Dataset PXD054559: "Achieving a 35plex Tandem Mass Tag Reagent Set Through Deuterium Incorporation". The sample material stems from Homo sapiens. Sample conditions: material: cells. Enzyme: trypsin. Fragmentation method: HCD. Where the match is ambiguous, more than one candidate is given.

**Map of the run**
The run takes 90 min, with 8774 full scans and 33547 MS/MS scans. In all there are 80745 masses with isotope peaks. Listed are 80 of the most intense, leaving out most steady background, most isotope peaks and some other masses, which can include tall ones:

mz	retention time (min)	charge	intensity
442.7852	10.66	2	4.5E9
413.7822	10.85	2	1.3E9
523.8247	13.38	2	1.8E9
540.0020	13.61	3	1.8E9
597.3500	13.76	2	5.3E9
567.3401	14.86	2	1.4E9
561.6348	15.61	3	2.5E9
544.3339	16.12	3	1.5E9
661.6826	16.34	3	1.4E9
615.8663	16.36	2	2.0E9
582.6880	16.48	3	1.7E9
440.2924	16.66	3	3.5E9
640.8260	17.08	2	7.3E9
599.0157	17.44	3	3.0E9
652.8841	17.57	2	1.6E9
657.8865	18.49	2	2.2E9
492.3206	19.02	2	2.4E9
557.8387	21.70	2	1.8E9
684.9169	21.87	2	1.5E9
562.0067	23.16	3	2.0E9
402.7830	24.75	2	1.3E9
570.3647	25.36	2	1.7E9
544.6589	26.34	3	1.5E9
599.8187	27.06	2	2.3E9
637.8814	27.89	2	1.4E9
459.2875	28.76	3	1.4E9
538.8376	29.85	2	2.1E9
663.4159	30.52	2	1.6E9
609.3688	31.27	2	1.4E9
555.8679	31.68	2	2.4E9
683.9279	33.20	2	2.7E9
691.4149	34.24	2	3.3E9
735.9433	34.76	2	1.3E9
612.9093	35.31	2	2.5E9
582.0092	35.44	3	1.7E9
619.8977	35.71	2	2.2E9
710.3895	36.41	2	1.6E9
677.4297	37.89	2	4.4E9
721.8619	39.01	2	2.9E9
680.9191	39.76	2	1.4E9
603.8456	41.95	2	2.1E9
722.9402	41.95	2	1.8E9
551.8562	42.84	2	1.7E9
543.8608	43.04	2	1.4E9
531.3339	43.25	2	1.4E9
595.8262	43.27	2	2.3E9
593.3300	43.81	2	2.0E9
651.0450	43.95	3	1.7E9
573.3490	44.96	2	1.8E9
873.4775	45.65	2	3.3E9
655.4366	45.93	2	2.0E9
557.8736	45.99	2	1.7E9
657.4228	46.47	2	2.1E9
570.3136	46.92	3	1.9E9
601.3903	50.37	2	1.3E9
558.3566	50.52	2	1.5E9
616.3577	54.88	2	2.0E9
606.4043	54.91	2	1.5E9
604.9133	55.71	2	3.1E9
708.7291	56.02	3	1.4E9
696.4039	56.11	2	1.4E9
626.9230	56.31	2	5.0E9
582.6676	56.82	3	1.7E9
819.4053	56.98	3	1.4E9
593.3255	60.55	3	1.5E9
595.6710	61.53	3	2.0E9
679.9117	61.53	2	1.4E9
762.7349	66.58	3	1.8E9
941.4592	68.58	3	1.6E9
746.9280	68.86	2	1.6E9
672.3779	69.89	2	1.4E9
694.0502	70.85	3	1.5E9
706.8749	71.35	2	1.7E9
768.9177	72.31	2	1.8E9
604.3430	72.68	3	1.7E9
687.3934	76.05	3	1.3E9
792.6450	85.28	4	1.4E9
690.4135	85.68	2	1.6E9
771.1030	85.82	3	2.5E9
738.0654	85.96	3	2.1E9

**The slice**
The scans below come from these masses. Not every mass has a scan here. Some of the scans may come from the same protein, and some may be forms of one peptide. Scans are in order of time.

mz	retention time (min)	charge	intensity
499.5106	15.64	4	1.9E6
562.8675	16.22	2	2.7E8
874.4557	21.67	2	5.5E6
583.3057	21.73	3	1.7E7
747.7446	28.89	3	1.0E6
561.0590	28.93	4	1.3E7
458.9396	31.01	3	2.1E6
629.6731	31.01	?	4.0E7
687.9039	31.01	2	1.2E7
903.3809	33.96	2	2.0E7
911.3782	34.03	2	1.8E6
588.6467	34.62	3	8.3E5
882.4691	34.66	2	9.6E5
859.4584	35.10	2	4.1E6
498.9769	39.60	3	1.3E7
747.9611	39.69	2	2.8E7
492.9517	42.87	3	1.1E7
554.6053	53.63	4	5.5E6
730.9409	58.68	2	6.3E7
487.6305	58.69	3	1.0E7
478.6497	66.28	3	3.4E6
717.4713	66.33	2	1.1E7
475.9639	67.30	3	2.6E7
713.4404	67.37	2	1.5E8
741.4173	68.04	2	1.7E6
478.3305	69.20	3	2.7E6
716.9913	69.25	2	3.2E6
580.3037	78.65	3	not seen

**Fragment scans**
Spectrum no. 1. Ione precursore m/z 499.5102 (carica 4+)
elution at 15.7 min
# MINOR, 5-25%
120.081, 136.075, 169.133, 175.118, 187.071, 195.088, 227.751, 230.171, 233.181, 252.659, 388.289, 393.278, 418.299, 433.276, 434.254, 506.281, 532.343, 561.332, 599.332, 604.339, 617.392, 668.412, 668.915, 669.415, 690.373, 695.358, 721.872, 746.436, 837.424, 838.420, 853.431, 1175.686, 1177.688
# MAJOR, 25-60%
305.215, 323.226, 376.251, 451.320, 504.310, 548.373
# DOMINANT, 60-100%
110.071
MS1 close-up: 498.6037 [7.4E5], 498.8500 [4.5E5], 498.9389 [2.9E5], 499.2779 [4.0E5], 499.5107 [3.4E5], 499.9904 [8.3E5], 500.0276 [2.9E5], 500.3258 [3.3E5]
Suggested sequence: (tmtpro)-AQGEPVAGHES(ph)PK(tmtpro) (98%)
Fragment ions: immonium H = 110.071, internal GE = 187.071, internal GH = 195.088, cleaved tag = 305.215, b1 = 376.251, y1 = 451.320, b2 = 504.310, y7-H3PO4²⁺ = 506.281, y2 = 548.373, b3 = 561.332, y9-H3PO4²⁺ = 604.339, y3-H3PO4 = 617.392, b4 = 690.373, y4-H3PO4 = 746.436

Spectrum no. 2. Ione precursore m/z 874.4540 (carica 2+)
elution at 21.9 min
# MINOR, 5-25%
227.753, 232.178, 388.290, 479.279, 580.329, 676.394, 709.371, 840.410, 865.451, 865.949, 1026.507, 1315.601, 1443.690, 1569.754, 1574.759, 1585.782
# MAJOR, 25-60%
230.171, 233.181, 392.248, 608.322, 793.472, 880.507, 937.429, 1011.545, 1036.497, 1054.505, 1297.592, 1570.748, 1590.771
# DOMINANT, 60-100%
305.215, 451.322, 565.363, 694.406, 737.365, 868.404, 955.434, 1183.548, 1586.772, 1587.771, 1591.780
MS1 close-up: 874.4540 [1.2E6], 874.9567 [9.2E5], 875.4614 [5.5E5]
Suggested sequence: (tmtpro)-SSEEMSVENK(tmtpro) (99%)
Fragment ions: cleaved tag = 305.215, b1 = 392.248, y1 = 451.322, b2 = 479.279, y2 = 565.363, a3 = 580.329, b3 = 608.322, y3-H2O = 676.394, y3 = 694.406, a4 = 709.371, b4 = 737.365, y4 = 793.472, a5 = 840.410, prec-H2O²⁺ = 865.451, prec-NH3²⁺ = 865.949, b5 = 868.404, y5 = 880.507, b6-H2O = 937.429, b6 = 955.434, y6 = 1011.545, a7 = 1026.507, b7-H2O = 1036.497, b7 = 1054.505, b8 = 1183.548, b9 = 1297.592

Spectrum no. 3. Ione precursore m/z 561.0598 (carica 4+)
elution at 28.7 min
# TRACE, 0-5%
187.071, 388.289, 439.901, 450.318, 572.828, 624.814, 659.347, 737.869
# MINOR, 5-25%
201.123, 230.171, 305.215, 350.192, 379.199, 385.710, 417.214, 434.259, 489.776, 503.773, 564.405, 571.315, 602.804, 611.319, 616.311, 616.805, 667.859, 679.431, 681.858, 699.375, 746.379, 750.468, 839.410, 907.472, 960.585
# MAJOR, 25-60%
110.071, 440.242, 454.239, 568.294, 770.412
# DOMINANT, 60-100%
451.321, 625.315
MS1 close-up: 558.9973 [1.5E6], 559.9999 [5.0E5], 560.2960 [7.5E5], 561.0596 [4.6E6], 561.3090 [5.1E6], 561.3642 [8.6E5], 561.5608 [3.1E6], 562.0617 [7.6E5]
Suggested sequence: (tmtpro)-EHQAHVENLEADIK(tmtpro) (99%)
Fragment ions: immonium H = 110.071, internal AD = 187.071, cleaved tag = 305.215, b3²⁺ = 350.192, b7³⁺ = 379.199, b4²⁺ = 385.710, b8³⁺ = 417.214, b1 = 434.259, y1 = 451.321, b5²⁺ = 454.239, b6²⁺ = 503.773, y2 = 564.405, b7²⁺ = 568.294, b2 = 571.315, b8-H2O²⁺ = 616.311, b8-NH3²⁺ = 616.805, b8²⁺ = 625.315, y3 = 679.431, b9²⁺ = 681.858, b3 = 699.375, b10-NH3²⁺ = 737.869, b10²⁺ = 746.379, y4 = 750.468, b4 = 770.412, b12²⁺ = 839.410, b5 = 907.472

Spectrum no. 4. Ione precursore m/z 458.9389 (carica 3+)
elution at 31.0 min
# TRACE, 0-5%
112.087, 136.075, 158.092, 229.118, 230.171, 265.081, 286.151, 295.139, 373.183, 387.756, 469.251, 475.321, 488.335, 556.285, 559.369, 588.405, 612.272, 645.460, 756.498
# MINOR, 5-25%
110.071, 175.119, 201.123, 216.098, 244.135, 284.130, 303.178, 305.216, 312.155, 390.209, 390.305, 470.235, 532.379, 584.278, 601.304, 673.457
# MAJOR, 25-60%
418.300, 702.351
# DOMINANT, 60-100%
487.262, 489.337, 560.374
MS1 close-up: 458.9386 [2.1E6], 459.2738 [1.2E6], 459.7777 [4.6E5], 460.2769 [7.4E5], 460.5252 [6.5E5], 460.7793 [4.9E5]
Suggested sequence: (tmtpro)-IAAITNPSQR (99%)
Fragment ions: immonium R-NH3 = 112.087, y1-NH3 = 158.092, y1 = 175.119, internal TN = 216.098, y4²⁺ = 244.135, y2-NH3 = 286.151, y2 = 303.178, cleaved tag = 305.216, y3-NH3 = 373.183, y3 = 390.209, a1 = 390.305, b1 = 418.300, y4-H2O = 469.251, y4-NH3 = 470.235, y4 = 487.262, b2 = 489.337, a3 = 532.379, b3 = 560.374, y5-NH3 = 584.278, y5 = 601.304, a4 = 645.460, b4 = 673.457, y6 = 702.351, b5-H2O = 756.498

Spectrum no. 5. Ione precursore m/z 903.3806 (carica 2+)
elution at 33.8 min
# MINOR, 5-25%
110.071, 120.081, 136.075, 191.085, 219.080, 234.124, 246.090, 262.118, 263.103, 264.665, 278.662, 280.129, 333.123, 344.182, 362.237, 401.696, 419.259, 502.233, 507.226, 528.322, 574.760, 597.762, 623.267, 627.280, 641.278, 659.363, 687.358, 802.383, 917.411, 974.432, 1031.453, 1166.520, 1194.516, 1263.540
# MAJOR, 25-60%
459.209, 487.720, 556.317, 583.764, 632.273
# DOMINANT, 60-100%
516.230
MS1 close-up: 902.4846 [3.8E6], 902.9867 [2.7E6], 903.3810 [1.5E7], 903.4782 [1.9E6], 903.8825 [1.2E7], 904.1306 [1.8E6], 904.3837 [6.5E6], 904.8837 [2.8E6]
Suggested sequence: (tmtpro)-GGHMDDGGYSMNFN (99%)
Fragment ions: immonium H = 110.071, immonium F = 120.081, immonium Y = 136.075, internal SM-CO = 191.085, internal SM = 219.080, internal MN = 246.090, y2-H2O = 262.118, y2-NH3 = 263.103, y2 = 280.129, internal SMN = 333.123, b1 = 362.237, b2 = 419.259, b7²⁺ = 487.720, b8-H2O²⁺ = 507.226, b8²⁺ = 516.230, a3 = 528.322, b3 = 556.317, b9²⁺ = 597.762, b10-H2O²⁺ = 632.273, b10²⁺ = 641.278, a4 = 659.363, b4 = 687.358, b5 = 802.383, b6 = 917.411, b7 = 974.432, b8 = 1031.453, a9 = 1166.520, b9 = 1194.516, b10-H2O = 1263.540

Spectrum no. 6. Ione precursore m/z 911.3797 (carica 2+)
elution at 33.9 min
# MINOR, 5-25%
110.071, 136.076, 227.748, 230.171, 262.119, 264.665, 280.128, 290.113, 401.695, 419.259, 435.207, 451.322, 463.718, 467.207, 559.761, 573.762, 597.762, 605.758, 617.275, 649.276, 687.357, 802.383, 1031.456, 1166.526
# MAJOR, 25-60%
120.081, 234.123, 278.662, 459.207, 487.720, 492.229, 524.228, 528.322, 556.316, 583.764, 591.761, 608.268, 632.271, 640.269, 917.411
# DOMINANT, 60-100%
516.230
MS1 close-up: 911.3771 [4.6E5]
Relative to scan 5, this peptide measures about 16.00 Da heavier. The peaks in common include that scan's b4, b5, b6, b7²⁺, b8, b8²⁺, b9²⁺ and y2.
Suggested sequence: (tmtpro)-GGHMDDGGYSM(ox)NFN (99%)
Fragment ions: immonium H = 110.071, immonium F = 120.081, immonium Y = 136.076, y2-H2O = 262.119, y2 = 280.128, b2 = 419.259, b7²⁺ = 487.720, b8²⁺ = 516.230, a3 = 528.322, b3 = 556.316, b9²⁺ = 597.762, b10-H2O²⁺ = 632.271, b4 = 687.357, b5 = 802.383, b6 = 917.411, b8 = 1031.456

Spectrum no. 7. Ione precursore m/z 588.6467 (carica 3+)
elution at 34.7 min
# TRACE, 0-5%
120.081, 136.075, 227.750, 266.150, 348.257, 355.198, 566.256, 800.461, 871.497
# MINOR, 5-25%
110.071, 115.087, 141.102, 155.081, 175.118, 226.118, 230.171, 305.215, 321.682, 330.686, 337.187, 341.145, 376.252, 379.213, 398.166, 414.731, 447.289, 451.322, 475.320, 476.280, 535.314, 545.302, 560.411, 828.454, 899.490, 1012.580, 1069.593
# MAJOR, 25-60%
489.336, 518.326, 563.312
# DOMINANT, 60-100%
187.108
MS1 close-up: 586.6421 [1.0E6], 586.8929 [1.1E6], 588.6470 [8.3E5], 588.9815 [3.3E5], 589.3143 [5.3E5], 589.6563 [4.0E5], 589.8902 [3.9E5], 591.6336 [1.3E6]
Suggested sequence: (tmtpro)-GNSPPAALGPQDPAPA (99%)
Fragment ions: internal GP = 155.081, y2 = 187.108, internal PQ = 226.118, internal PPA = 266.150, cleaved tag = 305.215, y4-H2O = 337.187, internal PQD = 341.145, y4 = 355.198, internal GPQD = 398.166, b2 = 476.280, a3 = 535.314, b3-H2O = 545.302, b3 = 563.312, a6 = 800.461, b6 = 828.454, a7 = 871.497, b7 = 899.490, b8 = 1012.580, b9 = 1069.593

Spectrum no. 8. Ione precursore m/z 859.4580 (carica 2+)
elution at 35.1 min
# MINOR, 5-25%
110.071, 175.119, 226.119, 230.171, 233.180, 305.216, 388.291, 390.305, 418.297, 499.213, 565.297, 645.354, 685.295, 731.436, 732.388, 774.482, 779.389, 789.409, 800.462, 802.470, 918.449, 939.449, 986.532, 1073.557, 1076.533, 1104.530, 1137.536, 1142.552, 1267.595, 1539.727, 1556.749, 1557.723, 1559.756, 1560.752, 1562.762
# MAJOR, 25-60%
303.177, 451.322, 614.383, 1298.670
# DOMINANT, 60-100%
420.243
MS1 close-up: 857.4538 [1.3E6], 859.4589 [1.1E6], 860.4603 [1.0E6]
Suggested sequence: (tmtpro)-DPQSGEWYK(tmtpro) (99%)
Fragment ions: internal PQ = 226.119, cleaved tag = 305.216, b1 = 420.243, y1 = 451.322, internal PQSGE = 499.213, y2 = 614.383, b3 = 645.354, internal PQSGEW = 685.295, b4 = 732.388, b5 = 789.409, y3 = 800.462, b6 = 918.449, y5 = 986.532, y6 = 1073.557, a7 = 1076.533, b7 = 1104.530, b8 = 1267.595, y8 = 1298.670

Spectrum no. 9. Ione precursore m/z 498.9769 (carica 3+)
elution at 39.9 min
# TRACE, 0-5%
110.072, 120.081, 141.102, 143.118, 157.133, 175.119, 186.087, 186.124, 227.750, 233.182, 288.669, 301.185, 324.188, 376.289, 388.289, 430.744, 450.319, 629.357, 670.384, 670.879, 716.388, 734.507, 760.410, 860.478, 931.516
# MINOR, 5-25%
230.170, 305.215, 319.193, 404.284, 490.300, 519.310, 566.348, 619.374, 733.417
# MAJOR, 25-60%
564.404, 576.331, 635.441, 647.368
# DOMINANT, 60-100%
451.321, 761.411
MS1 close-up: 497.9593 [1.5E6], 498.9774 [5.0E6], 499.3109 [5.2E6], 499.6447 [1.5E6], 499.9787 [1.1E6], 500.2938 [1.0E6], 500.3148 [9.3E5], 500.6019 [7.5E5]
Suggested sequence: (tmtpro)-VDGANVALK(tmtpro) (99%)
Fragment ions: internal AN = 186.087, cleaved tag = 305.215, a1 = 376.289, b1 = 404.284, y1 = 451.321, b2 = 519.310, y2 = 564.404, b3 = 576.331, a4 = 619.374, b4-H2O = 629.357, y3 = 635.441, b4 = 647.368, a5 = 733.417, y4 = 734.507, b5 = 761.411, b6 = 860.478, b7 = 931.516

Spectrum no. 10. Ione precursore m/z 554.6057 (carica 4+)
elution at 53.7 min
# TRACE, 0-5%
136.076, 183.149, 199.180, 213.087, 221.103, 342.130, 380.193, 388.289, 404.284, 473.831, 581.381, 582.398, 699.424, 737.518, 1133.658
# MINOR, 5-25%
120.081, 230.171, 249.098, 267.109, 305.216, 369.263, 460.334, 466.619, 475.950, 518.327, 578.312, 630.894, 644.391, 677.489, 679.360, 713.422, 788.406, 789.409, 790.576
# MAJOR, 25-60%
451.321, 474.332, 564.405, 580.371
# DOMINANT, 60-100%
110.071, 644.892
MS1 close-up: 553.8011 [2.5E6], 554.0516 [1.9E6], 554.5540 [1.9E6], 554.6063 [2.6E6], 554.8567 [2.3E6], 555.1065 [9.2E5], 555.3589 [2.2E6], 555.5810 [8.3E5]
Suggested sequence: (tmtpro)-K(tmtpro)PIPDEHLILK(tmtpro) (99%)
Fragment ions: immonium H = 110.071, internal PD = 213.087, internal EH-H2O = 249.098, internal EH = 267.109, cleaved tag = 305.216, internal PDE = 342.130, b1²⁺ = 369.263, internal EHL = 380.193, y1 = 451.321, b3²⁺ = 474.332, b7³⁺ = 475.950, y2 = 564.405, b5²⁺ = 580.371, b6²⁺ = 644.892, y3 = 677.489, b7²⁺ = 713.422, b1 = 737.518, y4 = 790.576

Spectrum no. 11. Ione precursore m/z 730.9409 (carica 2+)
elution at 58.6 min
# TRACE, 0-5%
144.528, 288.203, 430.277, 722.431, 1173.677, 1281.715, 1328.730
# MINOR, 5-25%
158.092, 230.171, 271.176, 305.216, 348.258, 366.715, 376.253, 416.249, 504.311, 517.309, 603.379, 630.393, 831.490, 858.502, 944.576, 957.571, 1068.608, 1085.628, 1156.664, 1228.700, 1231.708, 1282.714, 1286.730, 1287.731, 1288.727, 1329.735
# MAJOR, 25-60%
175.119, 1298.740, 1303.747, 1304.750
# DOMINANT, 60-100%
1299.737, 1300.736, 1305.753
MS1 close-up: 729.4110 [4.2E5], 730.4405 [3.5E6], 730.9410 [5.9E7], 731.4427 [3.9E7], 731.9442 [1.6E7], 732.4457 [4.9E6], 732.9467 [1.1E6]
Suggested sequence: (tmtpro)-AQVEVLSAALR (99%)
Fragment ions: y1-NH3 = 158.092, y1 = 175.119, y2-NH3 = 271.176, y2 = 288.203, cleaved tag = 305.216, a1 = 348.258, b1 = 376.253, y4 = 430.277, b2 = 504.311, y5 = 517.309, b3 = 603.379, y6 = 630.393, prec-NH3²⁺ = 722.431, b5 = 831.490, y8 = 858.502, b6 = 944.576, y9 = 957.571, y10-NH3 = 1068.608, y10 = 1085.628, b9 = 1173.677

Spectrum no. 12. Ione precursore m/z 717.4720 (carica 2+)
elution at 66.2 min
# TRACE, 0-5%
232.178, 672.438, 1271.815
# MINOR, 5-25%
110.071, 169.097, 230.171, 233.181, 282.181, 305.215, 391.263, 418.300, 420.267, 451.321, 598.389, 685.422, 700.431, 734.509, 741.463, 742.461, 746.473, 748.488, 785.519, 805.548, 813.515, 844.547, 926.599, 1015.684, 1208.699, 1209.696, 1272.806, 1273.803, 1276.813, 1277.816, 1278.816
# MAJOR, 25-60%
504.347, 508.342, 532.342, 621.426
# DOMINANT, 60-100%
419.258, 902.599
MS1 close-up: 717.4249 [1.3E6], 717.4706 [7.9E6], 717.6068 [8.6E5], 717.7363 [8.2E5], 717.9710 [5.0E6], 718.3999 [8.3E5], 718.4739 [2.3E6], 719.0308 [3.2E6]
Suggested sequence: (tmtpro)-NIPALLGK(tmtpro) (99%)
Fragment ions: internal PA = 169.097, internal IPA = 282.181, cleaved tag = 305.215, a1 = 391.263, b1 = 419.258, y1 = 451.321, a2 = 504.347, y2 = 508.342, b2 = 532.342, y3 = 621.426, a4 = 672.438, b4 = 700.431, y4 = 734.509, a5 = 785.519, y5 = 805.548, b5 = 813.515, y6 = 902.599, b6 = 926.599, y7 = 1015.684

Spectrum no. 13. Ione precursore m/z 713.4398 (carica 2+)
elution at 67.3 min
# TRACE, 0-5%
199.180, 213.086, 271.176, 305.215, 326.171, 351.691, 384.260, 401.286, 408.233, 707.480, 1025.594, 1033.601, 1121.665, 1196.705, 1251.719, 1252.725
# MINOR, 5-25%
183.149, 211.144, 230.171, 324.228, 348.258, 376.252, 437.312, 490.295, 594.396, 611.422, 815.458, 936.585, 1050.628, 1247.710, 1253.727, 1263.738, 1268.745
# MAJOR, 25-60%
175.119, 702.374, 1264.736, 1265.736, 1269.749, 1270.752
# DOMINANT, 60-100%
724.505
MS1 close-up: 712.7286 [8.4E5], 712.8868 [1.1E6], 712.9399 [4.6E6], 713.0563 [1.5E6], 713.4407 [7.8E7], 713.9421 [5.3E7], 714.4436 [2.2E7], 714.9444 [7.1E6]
Suggested sequence: (tmtpro)-ANPDLPILIR (99%)
Fragment ions: y1 = 175.119, internal LP-CO = 183.149, internal LP = 211.144, internal PD = 213.086, y2-NH3 = 271.176, cleaved tag = 305.215, internal LPI = 324.228, internal PDL = 326.171, a1 = 348.258, b1 = 376.252, y3-NH3 = 384.260, y3 = 401.286, internal LPIL = 437.312, b2 = 490.295, y5-NH3 = 594.396, y5 = 611.422, b4 = 702.374, y6-NH3 = 707.480, y6 = 724.505, b5 = 815.458, y8 = 936.585, b7 = 1025.594, y9-NH3 = 1033.601, y9 = 1050.628

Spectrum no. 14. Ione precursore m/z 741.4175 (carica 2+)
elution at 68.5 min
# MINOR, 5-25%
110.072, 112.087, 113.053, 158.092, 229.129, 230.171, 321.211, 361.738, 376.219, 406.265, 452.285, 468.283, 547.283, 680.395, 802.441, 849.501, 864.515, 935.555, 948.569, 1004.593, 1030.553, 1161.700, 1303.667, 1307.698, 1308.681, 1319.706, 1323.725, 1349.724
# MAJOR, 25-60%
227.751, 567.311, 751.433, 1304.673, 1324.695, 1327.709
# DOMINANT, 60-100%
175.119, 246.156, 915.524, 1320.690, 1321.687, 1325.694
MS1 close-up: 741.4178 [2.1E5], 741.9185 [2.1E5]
Suggested sequence: (tmtpro)-FDLALAATEAR (99%)
Fragment ions: immonium R-NH3 = 112.087, y1-NH3 = 158.092, y1 = 175.119, y2-NH3 = 229.129, y2 = 246.156, b1 = 452.285, y5 = 547.283, b2 = 567.311, b3 = 680.395, b4 = 751.433, y8 = 802.441, b5 = 864.515, y9 = 915.524, b6 = 935.555, y10 = 1030.553

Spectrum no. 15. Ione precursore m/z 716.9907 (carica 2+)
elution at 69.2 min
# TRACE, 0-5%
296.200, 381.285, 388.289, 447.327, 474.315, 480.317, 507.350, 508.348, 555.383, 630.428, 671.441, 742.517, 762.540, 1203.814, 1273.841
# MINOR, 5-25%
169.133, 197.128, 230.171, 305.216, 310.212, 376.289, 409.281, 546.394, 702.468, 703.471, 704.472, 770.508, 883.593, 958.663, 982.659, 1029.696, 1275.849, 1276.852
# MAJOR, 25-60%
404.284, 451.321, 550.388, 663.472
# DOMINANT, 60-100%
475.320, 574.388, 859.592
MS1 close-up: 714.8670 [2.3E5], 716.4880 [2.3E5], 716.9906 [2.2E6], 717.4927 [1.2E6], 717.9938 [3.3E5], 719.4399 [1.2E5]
Suggested sequence: (tmtpro)-VAVPVLVK(tmtpro) (99%)
Fragment ions: internal VP-CO = 169.133, internal VP = 197.128, cleaved tag = 305.216, internal PVL = 310.212, a1 = 376.289, b1 = 404.284, internal VPVL = 409.281, a2 = 447.327, y1 = 451.321, b2 = 475.320, a3 = 546.394, y2 = 550.388, b3 = 574.388, y3 = 663.472, b4 = 671.441, a5 = 742.517, y4 = 762.540, b5 = 770.508, y5 = 859.592, b6 = 883.593, y6 = 958.663, b7 = 982.659, y7 = 1029.696

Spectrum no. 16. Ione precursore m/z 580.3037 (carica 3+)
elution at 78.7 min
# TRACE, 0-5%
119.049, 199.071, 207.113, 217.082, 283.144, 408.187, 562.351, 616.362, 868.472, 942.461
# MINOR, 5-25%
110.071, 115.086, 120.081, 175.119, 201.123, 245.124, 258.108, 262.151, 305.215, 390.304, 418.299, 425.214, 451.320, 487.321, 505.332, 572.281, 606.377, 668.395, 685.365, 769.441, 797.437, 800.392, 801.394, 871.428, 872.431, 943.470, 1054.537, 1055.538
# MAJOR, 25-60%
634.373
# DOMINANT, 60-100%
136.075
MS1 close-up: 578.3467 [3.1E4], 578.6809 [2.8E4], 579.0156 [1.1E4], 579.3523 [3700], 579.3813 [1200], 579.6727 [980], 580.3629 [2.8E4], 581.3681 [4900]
Suggested sequence: (tmtpro)-ISEYAADIFYSR (99%)
Fragment ions: immonium F = 120.081, immonium Y = 136.075, y1 = 175.119, internal SE-H2O = 199.071, internal SE = 217.082, y2-NH3 = 245.124, internal AAD = 258.108, y2 = 262.151, cleaved tag = 305.215, a1 = 390.304, y3-NH3 = 408.187, b1 = 418.299, y3 = 425.214, b2-H2O = 487.321, b2 = 505.332, y4 = 572.281, a3 = 606.377, b3-H2O = 616.362, b3 = 634.373, y5 = 685.365, a4 = 769.441, b4 = 797.437, y6 = 800.392, b5 = 868.472, y7 = 871.428, y8 = 942.461, b7 = 1054.537, b7 M+1 = 1055.538

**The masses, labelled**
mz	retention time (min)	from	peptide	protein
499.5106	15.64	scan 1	(tmtpro)-AQGEPVAGHES(ph)PK(tmtpro)	SEC31A
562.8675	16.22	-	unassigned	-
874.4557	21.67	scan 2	(tmtpro)-SSEEMSVENK(tmtpro)	PPP4R1
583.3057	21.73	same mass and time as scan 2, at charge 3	(tmtpro)-SSEEMSVENK(tmtpro)	PPP4R1
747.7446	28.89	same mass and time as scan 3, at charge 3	(tmtpro)-EHQAHVENLEADIK(tmtpro)	GOLGA4
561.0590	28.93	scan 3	(tmtpro)-EHQAHVENLEADIK(tmtpro)	GOLGA4
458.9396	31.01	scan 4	(tmtpro)-IAAITNPSQR	MYO1D
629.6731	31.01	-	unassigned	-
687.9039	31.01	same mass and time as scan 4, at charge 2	(tmtpro)-IAAITNPSQR	MYO1D
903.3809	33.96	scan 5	(tmtpro)-GGHMDDGGYSMNFN	RBMX (or a close relative)
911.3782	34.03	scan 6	(tmtpro)-GGHMDDGGYSM(ox)NFN	RBMX (or a close relative)
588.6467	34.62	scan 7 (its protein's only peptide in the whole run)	(tmtpro)-GNSPPAALGPQDPAPA	CBLC (rests on one peptide)
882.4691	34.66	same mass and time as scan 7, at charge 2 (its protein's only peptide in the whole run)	(tmtpro)-GNSPPAALGPQDPAPA	CBLC (rests on one peptide)
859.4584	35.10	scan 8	(tmtpro)-DPQSGEWYK(tmtpro)	USP48
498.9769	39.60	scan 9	(tmtpro)-VDGANVALK(tmtpro)	SEC31A
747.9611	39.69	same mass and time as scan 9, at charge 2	(tmtpro)-VDGANVALK(tmtpro)	SEC31A
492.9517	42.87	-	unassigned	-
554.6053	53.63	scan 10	(tmtpro)-K(tmtpro)PIPDEHLILK(tmtpro)	SEC31A
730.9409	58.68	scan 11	(tmtpro)-AQVEVLSAALR	PPP4R1
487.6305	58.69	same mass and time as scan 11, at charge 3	(tmtpro)-AQVEVLSAALR	PPP4R1
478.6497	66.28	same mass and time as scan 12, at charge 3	(tmtpro)-NIPALLGK(tmtpro)	CTR9
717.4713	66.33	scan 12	(tmtpro)-NIPALLGK(tmtpro)	CTR9
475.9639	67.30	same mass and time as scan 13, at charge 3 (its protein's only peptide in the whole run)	(tmtpro)-ANPDLPILIR	NDUFA2 (rests on one peptide)
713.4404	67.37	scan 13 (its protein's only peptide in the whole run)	(tmtpro)-ANPDLPILIR	NDUFA2 (rests on one peptide)
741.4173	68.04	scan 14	(tmtpro)-FDLALAATEAR	CTR9
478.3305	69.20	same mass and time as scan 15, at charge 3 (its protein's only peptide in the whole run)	(tmtpro)-VAVPVLVK(tmtpro)	NKX2-4 (or a close relative) (rests on one peptide)
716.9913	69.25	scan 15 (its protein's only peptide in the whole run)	(tmtpro)-VAVPVLVK(tmtpro)	NKX2-4 (or a close relative) (rests on one peptide)
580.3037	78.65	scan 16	(tmtpro)-ISEYAADIFYSR	USP48

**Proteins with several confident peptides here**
- Scans 1, 9 and 10: 3 peptides of Protein transport protein Sec31A (SEC31A, O94979). These scans cover residues 511-519, 789-801 and 1110-1120 of its 1220 residues.
- Scans 2 and 11: 2 peptides of Serine/threonine-protein phosphatase 4 regulatory subunit 1 (PPP4R1, Q8TF05). These scans cover residues 338-347 and 525-535 of its 950 residues.
- Scans 8 and 16: 2 peptides of Ubiquitin carboxyl-terminal hydrolase 48 (USP48, Q86UV5). These scans cover residues 360-368 and 530-541 of its 1035 residues.
- Scans 12 and 14: 2 peptides of RNA polymerase-associated protein CTR9 homolog (CTR9, Q6PD62). These scans cover residues 162-169 and 805-815 of its 1173 residues.